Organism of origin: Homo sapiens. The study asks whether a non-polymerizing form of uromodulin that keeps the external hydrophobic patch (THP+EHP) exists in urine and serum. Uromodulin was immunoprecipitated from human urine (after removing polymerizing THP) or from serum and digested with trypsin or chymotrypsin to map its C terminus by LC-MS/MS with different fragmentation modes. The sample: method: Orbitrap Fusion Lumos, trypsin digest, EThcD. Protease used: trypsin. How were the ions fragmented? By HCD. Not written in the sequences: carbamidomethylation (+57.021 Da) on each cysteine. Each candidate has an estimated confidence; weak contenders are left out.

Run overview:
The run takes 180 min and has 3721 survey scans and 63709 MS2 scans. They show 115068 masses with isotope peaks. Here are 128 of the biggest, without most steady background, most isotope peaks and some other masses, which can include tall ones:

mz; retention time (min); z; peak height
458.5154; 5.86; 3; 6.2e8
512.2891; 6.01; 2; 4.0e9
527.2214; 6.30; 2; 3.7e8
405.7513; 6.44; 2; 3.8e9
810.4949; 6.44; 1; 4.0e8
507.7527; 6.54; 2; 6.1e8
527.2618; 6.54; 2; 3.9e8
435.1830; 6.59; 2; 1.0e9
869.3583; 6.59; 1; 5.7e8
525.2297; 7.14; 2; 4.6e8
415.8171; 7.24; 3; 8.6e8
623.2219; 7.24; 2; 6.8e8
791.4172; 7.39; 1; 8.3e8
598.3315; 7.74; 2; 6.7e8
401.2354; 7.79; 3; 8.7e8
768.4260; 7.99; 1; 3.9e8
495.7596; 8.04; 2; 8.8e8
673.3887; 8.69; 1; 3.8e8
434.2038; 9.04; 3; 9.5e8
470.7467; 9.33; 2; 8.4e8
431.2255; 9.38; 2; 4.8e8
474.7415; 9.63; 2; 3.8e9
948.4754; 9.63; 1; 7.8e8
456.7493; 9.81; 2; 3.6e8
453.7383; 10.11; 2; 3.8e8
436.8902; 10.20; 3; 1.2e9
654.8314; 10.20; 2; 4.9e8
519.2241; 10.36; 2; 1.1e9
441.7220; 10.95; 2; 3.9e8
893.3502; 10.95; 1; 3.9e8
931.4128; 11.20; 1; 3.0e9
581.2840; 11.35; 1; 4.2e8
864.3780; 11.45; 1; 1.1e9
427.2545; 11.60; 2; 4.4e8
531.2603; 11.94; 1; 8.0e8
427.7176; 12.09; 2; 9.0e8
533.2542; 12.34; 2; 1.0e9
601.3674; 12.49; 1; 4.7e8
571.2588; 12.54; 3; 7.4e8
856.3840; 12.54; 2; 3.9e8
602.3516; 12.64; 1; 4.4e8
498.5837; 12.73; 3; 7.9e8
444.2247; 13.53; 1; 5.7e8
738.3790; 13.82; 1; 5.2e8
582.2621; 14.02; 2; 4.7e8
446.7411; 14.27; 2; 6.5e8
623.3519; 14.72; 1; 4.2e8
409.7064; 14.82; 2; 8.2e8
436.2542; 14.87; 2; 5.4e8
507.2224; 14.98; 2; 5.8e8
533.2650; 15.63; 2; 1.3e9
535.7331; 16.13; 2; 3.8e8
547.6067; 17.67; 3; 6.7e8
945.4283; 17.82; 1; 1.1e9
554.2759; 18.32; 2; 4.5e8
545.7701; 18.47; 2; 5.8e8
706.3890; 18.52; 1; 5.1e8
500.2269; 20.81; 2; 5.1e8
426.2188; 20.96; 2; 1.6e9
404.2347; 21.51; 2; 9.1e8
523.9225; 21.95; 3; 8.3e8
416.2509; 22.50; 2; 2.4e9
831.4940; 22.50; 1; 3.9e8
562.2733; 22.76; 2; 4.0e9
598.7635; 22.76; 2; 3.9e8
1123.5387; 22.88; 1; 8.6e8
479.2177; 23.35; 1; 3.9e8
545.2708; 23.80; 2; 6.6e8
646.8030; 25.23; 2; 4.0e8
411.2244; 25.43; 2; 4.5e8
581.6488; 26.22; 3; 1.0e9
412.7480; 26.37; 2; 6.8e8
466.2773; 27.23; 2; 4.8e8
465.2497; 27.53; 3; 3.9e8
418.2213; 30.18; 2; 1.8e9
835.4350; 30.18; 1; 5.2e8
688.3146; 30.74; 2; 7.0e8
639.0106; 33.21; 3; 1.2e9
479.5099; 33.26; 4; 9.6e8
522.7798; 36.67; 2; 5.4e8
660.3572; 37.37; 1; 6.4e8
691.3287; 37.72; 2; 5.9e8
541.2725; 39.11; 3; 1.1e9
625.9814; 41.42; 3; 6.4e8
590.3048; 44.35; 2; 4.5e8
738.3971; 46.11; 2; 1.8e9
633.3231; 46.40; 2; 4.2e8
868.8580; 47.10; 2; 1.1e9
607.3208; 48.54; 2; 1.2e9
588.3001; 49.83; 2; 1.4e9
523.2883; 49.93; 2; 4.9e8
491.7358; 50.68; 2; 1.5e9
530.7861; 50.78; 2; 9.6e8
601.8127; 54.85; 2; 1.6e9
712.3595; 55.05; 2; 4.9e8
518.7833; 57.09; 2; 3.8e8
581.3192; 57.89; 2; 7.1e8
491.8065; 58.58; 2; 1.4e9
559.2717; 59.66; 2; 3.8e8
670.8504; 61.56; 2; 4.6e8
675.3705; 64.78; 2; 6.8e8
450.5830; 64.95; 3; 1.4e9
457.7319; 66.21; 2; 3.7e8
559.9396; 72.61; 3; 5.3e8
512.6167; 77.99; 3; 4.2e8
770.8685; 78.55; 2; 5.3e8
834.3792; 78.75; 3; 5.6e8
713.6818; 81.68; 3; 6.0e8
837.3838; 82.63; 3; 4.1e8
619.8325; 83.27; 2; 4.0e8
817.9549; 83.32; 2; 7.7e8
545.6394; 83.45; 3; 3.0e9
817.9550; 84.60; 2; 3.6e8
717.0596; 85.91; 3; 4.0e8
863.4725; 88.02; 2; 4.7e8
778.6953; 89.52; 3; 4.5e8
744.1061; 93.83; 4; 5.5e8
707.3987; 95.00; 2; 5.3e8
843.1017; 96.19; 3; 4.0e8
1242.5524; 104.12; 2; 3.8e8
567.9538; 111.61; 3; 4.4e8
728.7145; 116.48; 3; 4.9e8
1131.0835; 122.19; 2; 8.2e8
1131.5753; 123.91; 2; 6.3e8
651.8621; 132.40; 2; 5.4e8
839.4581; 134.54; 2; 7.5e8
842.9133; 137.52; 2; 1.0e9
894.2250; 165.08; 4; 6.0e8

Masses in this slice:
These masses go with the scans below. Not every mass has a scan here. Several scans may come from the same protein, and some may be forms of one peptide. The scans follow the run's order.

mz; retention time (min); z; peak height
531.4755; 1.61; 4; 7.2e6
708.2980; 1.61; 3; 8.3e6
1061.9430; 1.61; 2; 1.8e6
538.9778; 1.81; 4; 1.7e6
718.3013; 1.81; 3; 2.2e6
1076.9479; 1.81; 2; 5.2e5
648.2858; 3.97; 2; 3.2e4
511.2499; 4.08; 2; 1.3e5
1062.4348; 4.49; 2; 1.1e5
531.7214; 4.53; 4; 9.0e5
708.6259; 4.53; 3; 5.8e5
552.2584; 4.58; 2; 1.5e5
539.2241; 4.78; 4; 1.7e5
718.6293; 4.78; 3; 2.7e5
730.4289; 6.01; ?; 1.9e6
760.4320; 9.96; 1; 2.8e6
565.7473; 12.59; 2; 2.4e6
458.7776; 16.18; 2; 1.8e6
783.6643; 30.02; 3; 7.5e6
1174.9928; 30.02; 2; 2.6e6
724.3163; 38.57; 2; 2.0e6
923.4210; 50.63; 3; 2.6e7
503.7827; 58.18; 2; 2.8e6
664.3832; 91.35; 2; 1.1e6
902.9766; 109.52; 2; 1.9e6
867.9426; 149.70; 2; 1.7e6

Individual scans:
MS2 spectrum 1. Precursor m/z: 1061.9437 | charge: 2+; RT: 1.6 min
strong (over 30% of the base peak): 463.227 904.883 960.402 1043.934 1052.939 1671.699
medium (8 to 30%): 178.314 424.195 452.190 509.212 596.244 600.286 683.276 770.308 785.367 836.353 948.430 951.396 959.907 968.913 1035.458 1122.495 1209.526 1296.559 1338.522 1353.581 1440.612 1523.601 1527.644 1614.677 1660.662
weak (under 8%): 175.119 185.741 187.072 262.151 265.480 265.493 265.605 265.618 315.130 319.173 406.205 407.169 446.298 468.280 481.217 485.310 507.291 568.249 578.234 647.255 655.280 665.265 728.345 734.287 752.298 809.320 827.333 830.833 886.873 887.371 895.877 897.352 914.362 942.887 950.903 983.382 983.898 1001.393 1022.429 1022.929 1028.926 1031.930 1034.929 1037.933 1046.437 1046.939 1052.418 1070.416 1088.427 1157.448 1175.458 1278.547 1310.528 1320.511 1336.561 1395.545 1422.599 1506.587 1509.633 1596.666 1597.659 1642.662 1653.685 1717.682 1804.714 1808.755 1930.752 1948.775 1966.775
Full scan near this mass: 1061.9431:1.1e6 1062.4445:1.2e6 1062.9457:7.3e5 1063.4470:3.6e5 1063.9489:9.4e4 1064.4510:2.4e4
Candidates, best first:
  GEQHGSSSGSSSSYGQHGSGSR - 99%
Fragment ions:
175.119 y1
187.072 b2
262.151 y2
315.130 b3
319.173 y3
406.205 y4
424.195 a4
452.190 b4
463.227 y5
481.217 a5
509.212 b5
568.249 a6
578.234 b6-18
596.244 b6
600.286 y6
655.280 a7
665.265 b7-18
683.276 b7
728.345 y7
752.298 b8-18
770.308 b8
785.367 y8
809.320 b9-18
827.333 b9
830.833 b17^2
836.353 y18^2
895.877 y19-18^2
904.883 y19^2
914.362 b10
948.430 y9
959.907 y20-18^2
960.402 y20-17^2
968.913 y20^2
983.382 b11-18
1001.393 b11
1035.458 y10
1052.939 precursor-18^2
1070.416 b12-18
1088.427 b12
1122.495 y11
1157.448 b13-18
1175.458 b13
1209.526 y12
1278.547 y13-18
1296.559 y13
1310.528 a14
1320.511 b14-18
1336.561 y14-17
1338.522 b14
1353.581 y14
1395.545 b15
1422.599 y15-18
1440.612 y15
1506.587 b16-17
1509.633 y16-18
1523.601 b16
1527.644 y16
1596.666 y17-18
1597.659 y17-17
1614.677 y17
1642.662 b17-18
1653.685 y18-18
1660.662 b17
1671.699 y18
1717.682 b18
1804.714 b19
1808.755 y19
1930.752 b21-18
1948.775 b21

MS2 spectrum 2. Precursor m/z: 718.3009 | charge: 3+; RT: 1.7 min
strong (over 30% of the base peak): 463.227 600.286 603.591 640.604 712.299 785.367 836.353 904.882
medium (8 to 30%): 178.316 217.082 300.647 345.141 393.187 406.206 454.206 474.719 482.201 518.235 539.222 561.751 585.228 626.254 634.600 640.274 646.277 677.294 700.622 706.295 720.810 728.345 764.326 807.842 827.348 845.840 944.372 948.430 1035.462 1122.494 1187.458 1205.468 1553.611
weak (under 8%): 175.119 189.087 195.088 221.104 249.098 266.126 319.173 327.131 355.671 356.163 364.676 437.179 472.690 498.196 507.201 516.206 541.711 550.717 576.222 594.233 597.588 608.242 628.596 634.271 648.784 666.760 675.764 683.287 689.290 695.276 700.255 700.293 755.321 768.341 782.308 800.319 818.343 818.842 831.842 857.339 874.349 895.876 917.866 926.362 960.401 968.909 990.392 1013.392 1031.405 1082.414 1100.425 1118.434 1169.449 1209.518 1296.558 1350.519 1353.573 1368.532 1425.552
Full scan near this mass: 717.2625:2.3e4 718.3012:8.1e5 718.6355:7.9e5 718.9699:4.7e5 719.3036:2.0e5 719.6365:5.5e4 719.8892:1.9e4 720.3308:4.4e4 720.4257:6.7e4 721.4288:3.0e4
Candidates, best first:
  SEQHGSSSGSSSSYGQHGSGSR - 99%
Fragment ions:
175.119 y1
189.087 a2
195.088 int(HG)
217.082 b2
266.126 int(QH)
300.647 y6^2
319.173 y3
327.131 b3-18
345.141 b3
355.671 y7-18^2
356.163 y7-17^2
364.676 y7^2
393.187 y8^2
406.206 y4
454.206 a4
463.227 y5
472.690 b10^2
474.719 y9^2
482.201 b4
507.201 b11-18^2
516.206 b11^2
518.235 y10^2
539.222 b5
550.717 b12-18^2
561.751 y11^2
594.233 b13-18^2
600.286 y6
603.591 y19^3
608.242 b6-18
626.254 b6
640.274 y13-17^2
646.277 y20^3
648.784 y13^2
675.764 b14-18^2
677.294 y14^2
689.290 y21^3
695.276 b7-18
712.299 precursor-18^3
720.810 y15^2
728.345 y7
755.321 y16-18^2
764.326 y16^2
768.341 y8-17
782.308 b8-18
785.367 y8
800.319 b8
807.842 y17^2
827.348 y18-18^2
836.353 y18^2
845.840 b17^2
857.339 b9
874.349 b18^2
895.876 y19-18^2
904.882 y19^2
917.866 b19^2
926.362 b10-18
944.372 b10
948.430 y9
960.401 y20-17^2
968.909 y20^2
1013.392 b11-18
1031.405 b11
1035.462 y10
1100.425 b12-18
1118.434 b12
1122.494 y11
1187.458 b13-18
1205.468 b13
1209.518 y12
1296.558 y13
1350.519 b14-18
1353.573 y14
1368.532 b14
1425.552 b15
1553.611 b16

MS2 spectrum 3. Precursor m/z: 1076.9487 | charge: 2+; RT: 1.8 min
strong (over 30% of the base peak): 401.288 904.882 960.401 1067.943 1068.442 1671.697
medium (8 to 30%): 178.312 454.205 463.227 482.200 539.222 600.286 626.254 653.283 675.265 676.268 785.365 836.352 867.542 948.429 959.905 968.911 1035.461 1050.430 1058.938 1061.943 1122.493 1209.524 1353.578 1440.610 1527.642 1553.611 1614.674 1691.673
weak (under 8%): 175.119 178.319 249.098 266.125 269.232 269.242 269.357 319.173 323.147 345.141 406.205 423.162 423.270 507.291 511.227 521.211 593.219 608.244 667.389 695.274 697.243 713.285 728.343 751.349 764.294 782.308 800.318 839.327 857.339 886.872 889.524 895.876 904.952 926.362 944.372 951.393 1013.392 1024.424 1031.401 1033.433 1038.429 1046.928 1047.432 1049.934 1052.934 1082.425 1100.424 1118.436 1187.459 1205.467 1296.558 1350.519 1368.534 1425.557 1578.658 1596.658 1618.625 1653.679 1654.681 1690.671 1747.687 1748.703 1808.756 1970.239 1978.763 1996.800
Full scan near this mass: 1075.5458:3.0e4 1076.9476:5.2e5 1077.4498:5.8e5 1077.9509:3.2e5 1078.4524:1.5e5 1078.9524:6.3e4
The same neutral mass as scan 2, in a different charge state and at about the same time. The peaks in common include scan 2's y10, y11, y12, y13, y14, y18^2, y19^2 and y20^2.
Candidates, best first:
  SEQHGSSSGSSSSYGQHGSGSR - 99%
Fragment ions:
175.119 y1
266.125 int(QH)
319.173 y3
323.147 int(QHG)
345.141 b3
406.205 y4
454.205 a4
463.227 y5
482.200 b4
511.227 a5
521.211 b5-18
539.222 b5
600.286 y6
608.244 b6-18
626.254 b6
695.274 b7-18
713.285 b7
728.343 y7
782.308 b8-18
785.365 y8
800.318 b8
836.352 y18^2
839.327 b9-18
857.339 b9
895.876 y19-18^2
904.882 y19^2
926.362 b10-18
944.372 b10
948.429 y9
959.905 y20-18^2
960.401 y20-17^2
968.911 y20^2
1013.392 b11-18
1024.424 y21-18^2
1031.401 b11
1033.433 y21^2
1035.461 y10
1067.943 precursor-18^2
1068.442 precursor-17^2
1100.424 b12-18
1118.436 b12
1122.493 y11
1187.459 b13-18
1205.467 b13
1209.524 y12
1296.558 y13
1350.519 b14-18
1353.578 y14
1368.534 b14
1425.557 b15
1440.610 y15
1527.642 y16
1553.611 b16
1596.658 y17-18
1614.674 y17
1653.679 y18-18
1654.681 y18-17
1671.697 y18
1690.671 b17
1691.673 b17+i
1747.687 b18
1748.703 b18+i
1808.756 y19
1978.763 b21

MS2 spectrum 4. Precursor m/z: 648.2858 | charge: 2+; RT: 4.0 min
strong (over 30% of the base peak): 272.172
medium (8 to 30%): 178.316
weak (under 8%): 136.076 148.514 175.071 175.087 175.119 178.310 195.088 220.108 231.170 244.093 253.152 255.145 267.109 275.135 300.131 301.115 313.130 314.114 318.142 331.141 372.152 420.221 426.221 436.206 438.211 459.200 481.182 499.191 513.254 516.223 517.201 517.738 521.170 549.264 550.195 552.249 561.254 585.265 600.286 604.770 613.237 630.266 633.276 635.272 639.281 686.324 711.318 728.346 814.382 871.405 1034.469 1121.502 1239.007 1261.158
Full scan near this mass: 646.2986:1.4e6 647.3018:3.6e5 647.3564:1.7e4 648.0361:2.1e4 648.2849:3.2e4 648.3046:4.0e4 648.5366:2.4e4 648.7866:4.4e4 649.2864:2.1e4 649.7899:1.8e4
Candidates, best first:
  SSSYGQHESASR - 99%
Fragment ions:
136.076 immonium Y
175.071 b2
175.119 y1
244.093 b3-18
420.221 y4
436.206 y8^2
517.738 y9^2
549.264 y5
552.249 y10-18^2
561.254 y10^2
604.770 y11^2
639.281 precursor-18^2
686.324 y6
814.382 y7
871.405 y8
1034.469 y9
1121.502 y10

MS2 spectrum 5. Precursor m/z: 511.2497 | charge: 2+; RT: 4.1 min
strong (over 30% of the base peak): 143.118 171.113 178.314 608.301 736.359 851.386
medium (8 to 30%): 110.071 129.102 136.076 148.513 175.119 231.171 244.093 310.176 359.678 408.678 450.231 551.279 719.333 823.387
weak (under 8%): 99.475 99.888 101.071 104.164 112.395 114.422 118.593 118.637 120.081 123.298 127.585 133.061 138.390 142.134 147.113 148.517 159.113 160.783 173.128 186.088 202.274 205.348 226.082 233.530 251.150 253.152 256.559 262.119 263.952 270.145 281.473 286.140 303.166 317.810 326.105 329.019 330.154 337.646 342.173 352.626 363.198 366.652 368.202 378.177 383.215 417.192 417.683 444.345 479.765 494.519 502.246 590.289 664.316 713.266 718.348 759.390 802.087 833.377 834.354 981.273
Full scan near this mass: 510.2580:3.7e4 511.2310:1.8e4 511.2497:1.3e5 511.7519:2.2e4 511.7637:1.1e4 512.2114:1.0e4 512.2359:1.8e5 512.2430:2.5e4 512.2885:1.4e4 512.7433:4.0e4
Candidates, best first:
  AVDQGTSSTR - 99%
Fragment ions:
101.071 immonium Q
143.118 a2
171.113 b2
175.119 y1
186.088 int(QG)
244.093 int(DQ)
286.140 b3
359.678 y7-18^2
363.198 y3
417.192 y8-18^2
417.683 y8-17^2
450.231 y4
502.246 precursor-18^2
551.279 y5
590.289 y6-18
608.301 y6
718.348 y7-18
719.333 y7-17
736.359 y7
833.377 y8-18
834.354 y8-17
851.386 y8

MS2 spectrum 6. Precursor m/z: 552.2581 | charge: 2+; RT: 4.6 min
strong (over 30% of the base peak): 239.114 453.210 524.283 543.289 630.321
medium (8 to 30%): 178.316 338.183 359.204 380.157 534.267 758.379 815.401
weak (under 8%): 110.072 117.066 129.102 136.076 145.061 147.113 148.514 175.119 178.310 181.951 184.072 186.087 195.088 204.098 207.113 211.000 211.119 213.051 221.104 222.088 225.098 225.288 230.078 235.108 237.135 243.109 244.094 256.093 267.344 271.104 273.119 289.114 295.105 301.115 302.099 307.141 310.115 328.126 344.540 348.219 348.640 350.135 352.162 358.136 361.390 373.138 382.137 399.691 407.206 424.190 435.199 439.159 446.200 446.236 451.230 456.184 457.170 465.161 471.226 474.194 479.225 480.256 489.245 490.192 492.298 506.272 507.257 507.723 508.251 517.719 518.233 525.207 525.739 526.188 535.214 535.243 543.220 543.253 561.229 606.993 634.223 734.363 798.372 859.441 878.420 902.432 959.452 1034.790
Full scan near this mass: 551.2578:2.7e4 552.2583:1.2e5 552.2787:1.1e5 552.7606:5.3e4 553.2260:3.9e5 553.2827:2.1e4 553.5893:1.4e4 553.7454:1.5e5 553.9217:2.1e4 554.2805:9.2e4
Candidates, best first:
  GSGSGQSPSPSR - 99%
Fragment ions:
117.066 a2
145.061 b2
175.119 y1
184.072 b3-18
271.104 b4-18
273.119 int(SGQ)
289.114 b4
328.126 b5-18
359.204 y3
399.691 y8-17^2
446.200 a6
446.236 y4
456.184 b6-18
457.170 b6-17
471.226 y10-18^2
474.194 b6
543.220 b7-18
543.253 precursor-18^2
543.289 y5
561.229 b7
630.321 y6
758.379 y7
798.372 y8-17
815.401 y8
902.432 y9
959.452 y10

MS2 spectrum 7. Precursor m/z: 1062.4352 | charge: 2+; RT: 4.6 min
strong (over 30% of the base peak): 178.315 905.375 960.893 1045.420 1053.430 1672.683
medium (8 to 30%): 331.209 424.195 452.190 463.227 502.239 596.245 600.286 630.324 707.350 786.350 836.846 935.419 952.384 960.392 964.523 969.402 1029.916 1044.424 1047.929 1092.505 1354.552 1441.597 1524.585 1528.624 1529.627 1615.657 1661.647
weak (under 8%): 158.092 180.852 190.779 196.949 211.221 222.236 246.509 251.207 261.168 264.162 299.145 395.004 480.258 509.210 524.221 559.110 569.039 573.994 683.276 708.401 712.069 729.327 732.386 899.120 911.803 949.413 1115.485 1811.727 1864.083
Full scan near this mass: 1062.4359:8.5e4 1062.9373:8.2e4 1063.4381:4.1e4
Compared with scan 1, this peptide measures about 0.98 Da heavier. Recurring here: that scan's b4, b5, b6, b7, y5 and y6. Moved by the same mass: that scan's b16 to 1524.585, b17 to 1661.647, y7 to 729.327, y8 to 786.350, y9 to 949.413.
Candidates, best first:
  GEQHGSSSGSSSSYGQ[Deamidated]HGSGSR - 99%
Fragment ions:
158.092 y1-17
424.195 a4
452.190 b4
463.227 y5
509.210 b5
596.245 b6
600.286 y6
683.276 b7
729.327 y7
786.350 y8
836.846 y18^2
905.375 y19^2
949.413 y9
960.392 y20-18^2
960.893 y20-17^2
969.402 y20^2
1053.430 precursor-18^2
1354.552 y14
1441.597 y15
1524.585 b16
1528.624 y16
1529.627 y16+i
1615.657 y17
1661.647 b17
1672.683 y18

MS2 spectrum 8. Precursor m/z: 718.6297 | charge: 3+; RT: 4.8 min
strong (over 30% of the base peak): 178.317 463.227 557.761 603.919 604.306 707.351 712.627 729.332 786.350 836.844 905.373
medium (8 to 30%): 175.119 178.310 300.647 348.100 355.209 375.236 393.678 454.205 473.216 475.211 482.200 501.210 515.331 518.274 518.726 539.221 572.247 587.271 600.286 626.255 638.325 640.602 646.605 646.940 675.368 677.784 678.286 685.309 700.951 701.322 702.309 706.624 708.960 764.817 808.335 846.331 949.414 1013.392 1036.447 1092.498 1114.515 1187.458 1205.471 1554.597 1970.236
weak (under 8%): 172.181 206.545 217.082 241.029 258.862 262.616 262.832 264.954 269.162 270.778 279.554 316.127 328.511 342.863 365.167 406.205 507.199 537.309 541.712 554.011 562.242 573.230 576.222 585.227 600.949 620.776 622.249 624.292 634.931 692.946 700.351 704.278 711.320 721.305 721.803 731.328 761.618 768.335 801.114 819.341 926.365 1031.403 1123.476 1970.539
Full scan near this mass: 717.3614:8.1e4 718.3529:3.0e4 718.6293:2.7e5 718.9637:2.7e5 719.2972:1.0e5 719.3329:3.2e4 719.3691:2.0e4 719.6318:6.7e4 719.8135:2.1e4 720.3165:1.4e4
Compared with scan 3, this peptide measures about 0.98 Da heavier. The peaks in common include that scan's b5, b6, b11, b13, y1, y4, y5 and y6. Shifted by that mass: that scan's b16 to 1554.597, y7 to 729.332, y8 to 786.350, y9 to 949.414, y10 to 1036.447.
Candidates, best first:
  SEQHGSSSGSSSSYGQ[Deamidated]HGSGSR - 99%
Fragment ions:
175.119 y1
217.082 b2
300.647 y6^2
365.167 y7^2
393.678 y8^2
406.205 y4
454.205 a4
463.227 y5
475.211 y9^2
482.200 b4
507.199 b11-18^2
518.726 y10^2
539.221 b5
562.242 y11^2
600.286 y6
603.919 y19^3
626.255 b6
646.605 y20^3
677.784 y14^2
678.286 y14^2+i
704.278 b15-18^2
711.320 y7-18
712.627 precursor-18^3
721.305 y15^2
721.803 y15^2+i
729.332 y7
764.817 y16^2
768.335 y8-18
786.350 y8
808.335 y17^2
836.844 y18^2
846.331 b17^2
905.373 y19^2
926.365 b10-18
949.414 y9
1013.392 b11-18
1031.403 b11
1036.447 y10
1123.476 y11
1187.458 b13-18
1205.471 b13
1554.597 b16

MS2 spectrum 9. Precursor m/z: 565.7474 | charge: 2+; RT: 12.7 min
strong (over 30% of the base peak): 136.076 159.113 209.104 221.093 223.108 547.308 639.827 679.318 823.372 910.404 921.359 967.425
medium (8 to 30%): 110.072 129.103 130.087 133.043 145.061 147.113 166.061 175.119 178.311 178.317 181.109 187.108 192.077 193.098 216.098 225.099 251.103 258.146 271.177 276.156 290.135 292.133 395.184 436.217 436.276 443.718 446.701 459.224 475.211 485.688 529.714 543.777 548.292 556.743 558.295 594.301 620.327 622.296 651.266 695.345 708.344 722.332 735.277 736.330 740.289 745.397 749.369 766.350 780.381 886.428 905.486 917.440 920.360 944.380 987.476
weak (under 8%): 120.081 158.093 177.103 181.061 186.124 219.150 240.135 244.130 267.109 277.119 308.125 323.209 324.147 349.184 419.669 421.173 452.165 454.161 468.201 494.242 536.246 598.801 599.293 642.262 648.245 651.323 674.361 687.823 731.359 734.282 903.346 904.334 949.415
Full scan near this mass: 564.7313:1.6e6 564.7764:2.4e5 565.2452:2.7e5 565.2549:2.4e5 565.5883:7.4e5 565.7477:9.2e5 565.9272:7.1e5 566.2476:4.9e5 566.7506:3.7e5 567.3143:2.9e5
Candidates, best first:
  YGSGSGWSSSR - 99%
Fragment ions:
136.076 immonium Y
158.093 y1-17
175.119 y1
193.098 a2
221.093 b2
308.125 b3
349.184 y3
436.217 y4
446.701 y9-18^2
475.211 y10-18^2
556.743 precursor-18^2
622.296 y5
679.318 y6
766.350 y7
823.372 y8
910.404 y9
949.415 y10-18
967.425 y10

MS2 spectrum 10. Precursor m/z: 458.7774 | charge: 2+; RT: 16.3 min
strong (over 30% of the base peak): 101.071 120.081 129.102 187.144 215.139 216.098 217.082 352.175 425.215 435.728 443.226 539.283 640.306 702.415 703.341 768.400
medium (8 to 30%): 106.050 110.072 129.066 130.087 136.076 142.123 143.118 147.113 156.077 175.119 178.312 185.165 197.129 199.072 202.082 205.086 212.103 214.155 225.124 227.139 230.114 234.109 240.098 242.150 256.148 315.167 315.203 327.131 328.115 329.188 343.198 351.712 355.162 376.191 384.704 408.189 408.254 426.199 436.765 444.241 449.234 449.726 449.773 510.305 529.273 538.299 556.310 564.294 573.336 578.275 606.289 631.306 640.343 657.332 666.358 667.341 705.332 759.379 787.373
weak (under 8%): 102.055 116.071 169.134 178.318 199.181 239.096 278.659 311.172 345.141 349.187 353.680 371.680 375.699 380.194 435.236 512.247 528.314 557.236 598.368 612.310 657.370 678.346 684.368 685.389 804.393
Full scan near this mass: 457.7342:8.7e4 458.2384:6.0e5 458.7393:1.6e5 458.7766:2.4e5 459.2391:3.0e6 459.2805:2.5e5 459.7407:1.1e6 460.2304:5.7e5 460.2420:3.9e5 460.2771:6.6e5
Candidates, best first:
  TLNKAELK - 90%
Fragment ions:
102.055 immonium E
129.102 y1-18
130.087 y1-17
147.113 y1
187.144 a2
197.129 b2-18
215.139 b2
256.148 b5-17^2
311.172 b3-18
343.198 y6-17^2
351.712 y6^2
408.254 y7^2
449.773 precursor-18^2
510.305 b5-18
528.314 b5
685.389 y6-17
702.415 y6

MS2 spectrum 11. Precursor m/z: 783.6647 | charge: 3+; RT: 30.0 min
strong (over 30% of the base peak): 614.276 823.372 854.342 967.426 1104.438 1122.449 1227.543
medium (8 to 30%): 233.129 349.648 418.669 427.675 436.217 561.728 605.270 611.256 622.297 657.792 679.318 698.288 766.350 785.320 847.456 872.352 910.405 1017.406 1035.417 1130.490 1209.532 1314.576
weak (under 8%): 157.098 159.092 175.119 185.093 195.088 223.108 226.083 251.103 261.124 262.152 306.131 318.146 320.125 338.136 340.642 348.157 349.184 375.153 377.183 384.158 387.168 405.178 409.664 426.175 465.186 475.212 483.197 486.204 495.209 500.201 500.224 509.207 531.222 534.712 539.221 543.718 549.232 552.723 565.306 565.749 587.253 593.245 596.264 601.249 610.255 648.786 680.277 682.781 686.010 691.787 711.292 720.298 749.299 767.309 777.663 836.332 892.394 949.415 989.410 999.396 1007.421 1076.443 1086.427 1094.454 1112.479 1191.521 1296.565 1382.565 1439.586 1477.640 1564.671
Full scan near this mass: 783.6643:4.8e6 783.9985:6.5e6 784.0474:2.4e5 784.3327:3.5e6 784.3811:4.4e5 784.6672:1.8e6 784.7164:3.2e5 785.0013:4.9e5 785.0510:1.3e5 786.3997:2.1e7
Compared with scan 9, this peptide measures about 1218.49 Da heavier. Recurring here: that scan's y3, y4, y5, y6, y7, y8, y9 and y10. Moved by the same mass: scan 9's b2 to 1439.586 (b15 here).
Candidates, best first:
  HGSGSGQSSSYSPYGSGSGWSSSR - 99%
Fragment ions:
157.098 int(SP-28)
159.092 immonium W
175.119 y1
185.093 int(SP)
195.088 b2
223.108 int(SY-28)
233.129 int(PY-28)
251.103 int(SY)
261.124 int(PY)
262.152 y2
306.131 b7^2
318.146 int(PYG)
320.125 int(SSY-18)
338.136 int(SSY)
340.642 b8-18^2
348.157 int(YSP)
349.184 y3
349.648 b8^2
384.158 b9-18^2
405.178 int(SPYG)
426.175 b5
427.675 b10-18^2
436.217 y4
465.186 b6-18
475.212 y10-18^2
483.197 b6
509.207 b11-18^2
549.232 int(PYGSGS)
552.723 b12-18^2
561.728 b12^2
565.749 y11^2
593.245 b7-18
601.249 b13-18^2
605.270 y5-17
610.255 b13^2
611.256 b7
614.276 y12^2
622.297 y5
648.786 y13-18^2
657.792 y13^2
679.318 y6
680.277 b8-18
682.781 b14-18^2
691.787 b14^2
698.288 b8
711.292 b15-18^2
720.298 b15^2
766.350 y7
767.309 b9-18
777.663 precursor-18^3
785.320 b9
823.372 y8
854.342 b10-18
872.352 b10
892.394 y9-18
910.405 y9
949.415 y10-18
967.426 y10
1007.421 a11
1017.406 b11-18
1035.417 b11
1094.454 a12
1104.438 b12-18
1112.479 y11-18
1122.449 b12
1130.490 y11
1209.532 y12-18
1227.543 y12
1296.565 y13-18
1314.576 y13
1382.565 b14
1439.586 b15
1477.640 y14
1564.671 y15

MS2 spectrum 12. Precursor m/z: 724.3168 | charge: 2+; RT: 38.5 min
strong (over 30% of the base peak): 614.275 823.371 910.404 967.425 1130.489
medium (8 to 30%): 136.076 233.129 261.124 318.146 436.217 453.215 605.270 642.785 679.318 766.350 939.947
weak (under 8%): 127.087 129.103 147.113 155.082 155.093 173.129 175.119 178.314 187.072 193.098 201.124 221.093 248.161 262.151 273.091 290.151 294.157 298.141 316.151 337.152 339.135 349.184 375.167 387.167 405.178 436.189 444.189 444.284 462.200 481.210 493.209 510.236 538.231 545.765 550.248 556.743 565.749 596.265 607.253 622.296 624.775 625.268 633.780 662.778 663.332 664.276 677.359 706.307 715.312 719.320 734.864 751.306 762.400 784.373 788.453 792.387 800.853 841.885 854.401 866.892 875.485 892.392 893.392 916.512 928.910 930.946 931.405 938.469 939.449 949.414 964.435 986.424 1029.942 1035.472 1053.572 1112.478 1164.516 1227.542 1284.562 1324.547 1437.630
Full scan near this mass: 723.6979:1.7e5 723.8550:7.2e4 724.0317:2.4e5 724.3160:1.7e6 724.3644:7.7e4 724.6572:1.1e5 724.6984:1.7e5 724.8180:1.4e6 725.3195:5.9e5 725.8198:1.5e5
Relative to scan 9, the neutral mass is about 317.14 Da heavier. Recurring here: scan 9's y3, y4, y5, y6, y7, y8, y9 and y10. Moved by the same mass: that scan's b3 to 625.268 (b6 here).
Candidates, best first:
  YGPYGSGSGWSSSR - 99%
Fragment ions:
127.087 int(GP-28)
136.076 immonium Y
155.082 int(GP)
175.119 y1
193.098 a2
221.093 b2
233.129 int(PY-28)
261.124 int(PY)
262.151 y2
290.151 a3
318.146 b3
349.184 y3
375.167 y7-17^2
405.178 int(PYGS)
436.217 y4
453.215 a4
462.200 int(PYGSG)
481.210 b4
510.236 a5
538.231 b5
556.743 y11-18^2
565.749 y11^2
605.270 y5-17
607.253 b6-18
614.275 y12^2
622.296 y5
625.268 b6
633.780 y13-18^2
642.785 y13^2
664.276 b7-18
679.318 y6
715.312 precursor-18^2
751.306 b8-18
766.350 y7
823.371 y8
892.392 y9-18
910.404 y9
949.414 y10-18
967.425 y10
1112.478 y11-18
1130.489 y11
1227.542 y12
1284.562 y13

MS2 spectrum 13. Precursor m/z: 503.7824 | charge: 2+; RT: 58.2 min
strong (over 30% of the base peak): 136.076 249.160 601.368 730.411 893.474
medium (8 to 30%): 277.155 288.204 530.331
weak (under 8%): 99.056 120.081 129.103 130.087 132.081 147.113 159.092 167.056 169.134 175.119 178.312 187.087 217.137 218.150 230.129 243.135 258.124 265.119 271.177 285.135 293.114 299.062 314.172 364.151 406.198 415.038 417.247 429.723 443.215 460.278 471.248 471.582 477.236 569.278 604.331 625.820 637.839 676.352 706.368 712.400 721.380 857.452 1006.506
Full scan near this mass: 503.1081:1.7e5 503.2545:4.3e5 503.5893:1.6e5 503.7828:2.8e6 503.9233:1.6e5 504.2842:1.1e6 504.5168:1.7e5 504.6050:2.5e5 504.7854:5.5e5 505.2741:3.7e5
Candidates, best first:
  IYEALELR - 99%
Fragment ions:
136.076 immonium Y
175.119 y1
243.135 int(LE)
249.160 a2
265.119 int(YE-28)
271.177 y2-17
277.155 b2
288.204 y2
293.114 int(YE)
314.172 int(EAL)
364.151 int(YEA)
406.198 b3
417.247 y3
443.215 int(EALE)
477.236 b4
530.331 y4
601.368 y5
712.400 y6-18
730.411 y6
893.474 y7

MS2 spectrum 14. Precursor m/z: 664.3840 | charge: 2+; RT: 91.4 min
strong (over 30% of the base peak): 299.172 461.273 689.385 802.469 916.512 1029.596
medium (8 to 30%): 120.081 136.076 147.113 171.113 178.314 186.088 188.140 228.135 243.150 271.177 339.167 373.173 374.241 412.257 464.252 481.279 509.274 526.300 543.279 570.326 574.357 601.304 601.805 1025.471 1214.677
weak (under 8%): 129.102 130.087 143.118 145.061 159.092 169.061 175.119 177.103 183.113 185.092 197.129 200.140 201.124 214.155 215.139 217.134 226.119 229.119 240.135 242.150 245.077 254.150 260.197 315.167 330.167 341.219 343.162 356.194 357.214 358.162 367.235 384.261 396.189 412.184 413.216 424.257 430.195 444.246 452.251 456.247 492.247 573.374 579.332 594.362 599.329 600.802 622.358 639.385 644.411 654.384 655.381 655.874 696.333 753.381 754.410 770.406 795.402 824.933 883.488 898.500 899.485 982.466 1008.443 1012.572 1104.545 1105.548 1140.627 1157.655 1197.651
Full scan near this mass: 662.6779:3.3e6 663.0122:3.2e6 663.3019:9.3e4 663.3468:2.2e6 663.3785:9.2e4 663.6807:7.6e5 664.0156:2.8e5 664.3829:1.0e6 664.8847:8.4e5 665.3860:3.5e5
Candidates, best first:
  LGQLNIDISNIK - 99%
Fragment ions:
129.102 y1-18
130.087 y1-17
143.118 a2
147.113 y1
171.113 b2
183.113 int(IS-18)
186.088 int(GQ)
200.140 int(LN-28)
201.124 int(IS)
214.155 int(QL-28)
228.135 int(LN)
229.119 int(ID)
242.150 int(QL)
260.197 y2
271.177 a3
299.172 b3
315.167 int(ISN)
341.219 int(LNI)
343.162 int(NID)
356.194 int(QLN)
357.214 y3-17
374.241 y3
384.261 a4
412.257 b4
413.216 int(GQLN)
430.195 int(DISN)
444.246 y4-17
456.247 int(LNID)
461.273 y4
509.274 b5-17
526.300 b5
570.326 y10-18^2
574.357 y5
579.332 y10^2
599.329 y11-17^2
622.358 b6-17
639.385 b6
655.381 precursor-18^2
655.874 precursor-17^2
689.385 y6
754.410 b7
802.469 y7
898.500 y8-18
899.485 y8-17
916.512 y8
1012.572 y9-17
1029.596 y9
1140.627 y10-17
1157.655 y10
1197.651 y11-17
1214.677 y11

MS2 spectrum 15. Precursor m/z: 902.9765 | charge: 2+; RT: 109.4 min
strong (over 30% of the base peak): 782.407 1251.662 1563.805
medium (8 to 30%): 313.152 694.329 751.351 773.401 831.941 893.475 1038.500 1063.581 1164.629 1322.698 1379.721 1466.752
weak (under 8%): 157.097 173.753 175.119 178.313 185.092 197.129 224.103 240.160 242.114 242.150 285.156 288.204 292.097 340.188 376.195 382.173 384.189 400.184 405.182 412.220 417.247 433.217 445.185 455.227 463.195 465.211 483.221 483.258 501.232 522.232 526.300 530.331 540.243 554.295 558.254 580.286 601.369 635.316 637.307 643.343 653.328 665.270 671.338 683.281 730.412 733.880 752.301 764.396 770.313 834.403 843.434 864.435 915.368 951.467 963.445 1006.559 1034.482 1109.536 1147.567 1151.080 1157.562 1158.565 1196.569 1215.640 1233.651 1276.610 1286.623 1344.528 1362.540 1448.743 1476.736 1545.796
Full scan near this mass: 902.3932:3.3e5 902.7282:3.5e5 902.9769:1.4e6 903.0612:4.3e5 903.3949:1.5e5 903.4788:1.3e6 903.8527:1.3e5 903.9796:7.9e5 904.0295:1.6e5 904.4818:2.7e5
Relative to scan 13, this peptide measures about 798.39 Da heavier. The peaks in common include that scan's y1, y2, y3, y4, y5, y6 and y7.
Candidates, best first:
  AAVPSGASTGIYEALELR - 99%
Fragment ions:
157.097 int(PS-28)
175.119 y1
185.092 int(PS)
197.129 int(VP)
224.103 int(PSG-18)
242.114 int(PSG)
242.150 b3
288.204 y2
313.152 int(PSGA)
400.184 int(PSGAS)
417.247 y3
483.258 b6
501.232 int(PSGAST)
526.300 a7
530.331 y4
554.295 b7
601.369 y5
730.412 y6
733.880 y14^2
773.401 y15-18^2
782.407 y15^2
831.941 y16^2
893.475 y7
1006.559 y8
1063.581 y9
1164.629 y10
1233.651 y11-18
1251.662 y11
1322.698 y12
1379.721 y13
1448.743 y14-18
1466.752 y14
1545.796 y15-18
1563.805 y15

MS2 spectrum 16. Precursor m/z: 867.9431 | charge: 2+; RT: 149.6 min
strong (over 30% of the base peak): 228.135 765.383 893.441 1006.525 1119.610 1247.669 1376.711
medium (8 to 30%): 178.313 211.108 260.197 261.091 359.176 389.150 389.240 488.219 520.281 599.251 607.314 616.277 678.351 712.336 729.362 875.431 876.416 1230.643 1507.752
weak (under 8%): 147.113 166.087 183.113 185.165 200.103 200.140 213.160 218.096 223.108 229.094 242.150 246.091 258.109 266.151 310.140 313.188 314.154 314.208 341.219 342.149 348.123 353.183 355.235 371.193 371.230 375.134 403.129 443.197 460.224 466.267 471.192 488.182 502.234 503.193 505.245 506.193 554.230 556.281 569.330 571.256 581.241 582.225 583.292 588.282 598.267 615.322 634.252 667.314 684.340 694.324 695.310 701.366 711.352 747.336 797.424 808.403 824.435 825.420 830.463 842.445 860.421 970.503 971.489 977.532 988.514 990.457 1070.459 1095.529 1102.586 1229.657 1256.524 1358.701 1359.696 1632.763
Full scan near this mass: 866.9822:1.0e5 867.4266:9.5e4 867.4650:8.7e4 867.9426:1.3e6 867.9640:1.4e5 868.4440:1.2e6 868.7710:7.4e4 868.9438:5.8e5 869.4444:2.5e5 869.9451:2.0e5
Candidates, best first:
  LNMEQLLQSASMELK - 99%
Fragment ions:
147.113 y1
200.140 a2
211.108 b2-17
218.096 int(NM-28)
228.135 b2
242.150 int(QL)
246.091 int(NM)
258.109 int(EQ)
260.197 y2
261.091 int(ME)
342.149 b3-17
348.123 int(SME)
353.183 int(EQL-18)
355.235 int(QLL)
359.176 b3
371.193 int(EQL)
371.230 y3-18
375.134 int(NME)
389.150 int(MEQ)
389.240 y3
460.224 a4
471.192 b4-17
488.219 b4
502.234 int(MEQL)
503.193 int(NMEQ)
520.281 y4
588.282 a5
598.267 b5-18
599.251 b5-17
607.314 y5
616.277 b5
678.351 y6
701.366 a6
711.352 b6-18
712.336 b6-17
729.362 b6
765.383 y7
824.435 b7-18
825.420 b7-17
842.445 b7
875.431 y8-18
876.416 y8-17
893.441 y8
970.503 b8
988.514 y9-18
1006.525 y9
1102.586 y10-17
1119.610 y10
1229.657 y11-18
1230.643 y11-17
1247.669 y11
1358.701 y12-18
1359.696 y12-17
1376.711 y12
1507.752 y13

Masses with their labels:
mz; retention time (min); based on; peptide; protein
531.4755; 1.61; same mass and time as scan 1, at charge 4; GEQHGSSSGSSSSYGQHGSGSR; HRNR, a contaminant
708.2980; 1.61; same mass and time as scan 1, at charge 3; GEQHGSSSGSSSSYGQHGSGSR; HRNR, a contaminant
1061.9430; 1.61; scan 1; GEQHGSSSGSSSSYGQHGSGSR; HRNR, a contaminant
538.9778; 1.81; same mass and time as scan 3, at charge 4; SEQHGSSSGSSSSYGQHGSGSR; HRNR, a contaminant
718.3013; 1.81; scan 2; SEQHGSSSGSSSSYGQHGSGSR; HRNR, a contaminant
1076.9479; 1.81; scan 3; SEQHGSSSGSSSSYGQHGSGSR; HRNR, a contaminant
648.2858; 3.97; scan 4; SSSYGQHESASR; HRNR, a contaminant
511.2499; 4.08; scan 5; AVDQGTSSTR; GK (or a close relative)
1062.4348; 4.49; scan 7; GEQHGSSSGSSSSYGQ[Deamidated]HGSGSR; HRNR, a contaminant
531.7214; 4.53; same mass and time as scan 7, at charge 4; GEQHGSSSGSSSSYGQ[Deamidated]HGSGSR; HRNR, a contaminant
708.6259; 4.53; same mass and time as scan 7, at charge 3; GEQHGSSSGSSSSYGQ[Deamidated]HGSGSR; HRNR, a contaminant
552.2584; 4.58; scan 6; GSGSGQSPSPSR; HRNR, a contaminant
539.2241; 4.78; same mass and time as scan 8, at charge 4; SEQHGSSSGSSSSYGQ[Deamidated]HGSGSR; HRNR, a contaminant
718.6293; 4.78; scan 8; SEQHGSSSGSSSSYGQ[Deamidated]HGSGSR; HRNR, a contaminant
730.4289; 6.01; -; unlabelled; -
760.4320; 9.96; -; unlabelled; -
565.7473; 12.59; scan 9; YGSGSGWSSSR; HRNR, a contaminant
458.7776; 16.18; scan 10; TLNKAELK; HRNR, a contaminant
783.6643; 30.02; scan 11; HGSGSGQSSSYSPYGSGSGWSSSR; HRNR, a contaminant
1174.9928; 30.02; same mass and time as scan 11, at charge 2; HGSGSGQSSSYSPYGSGSGWSSSR; HRNR, a contaminant
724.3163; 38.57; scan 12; YGPYGSGSGWSSSR; HRNR, a contaminant
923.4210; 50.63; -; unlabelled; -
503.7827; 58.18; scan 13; IYEALELR; ENO1 (or a close relative)
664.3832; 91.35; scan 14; LGQLNIDISNIK; GK
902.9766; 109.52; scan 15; AAVPSGASTGIYEALELR; ENO1 (or a close relative)
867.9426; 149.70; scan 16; LNMEQLLQSASMELK; GPC3

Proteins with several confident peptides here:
- Scans 1, 2, 3, 4, 6, 7, 8, 9, 10, 11 and 12: 8 peptides of Hornerin (HRNR, Q86YZ3), a common contaminant. These scans cover residues 27-34, 397-408, 534-545, 970-991, 1484-1507, 1910-1931 and 1964-1977 of its 2850 residues.
- Scans 5 and 14: 2 peptides of Glycerol kinase (GK, P32189). These scans cover residues 15-24 and 75-86 of its 559 residues. 1 of the peptides could also come from a close relative.
- Scans 13 and 15: 2 peptides of Alpha-enolase (ENO1, P06733). These scans cover residues 33-50 of its 434 residues. Each could also come from a close relative.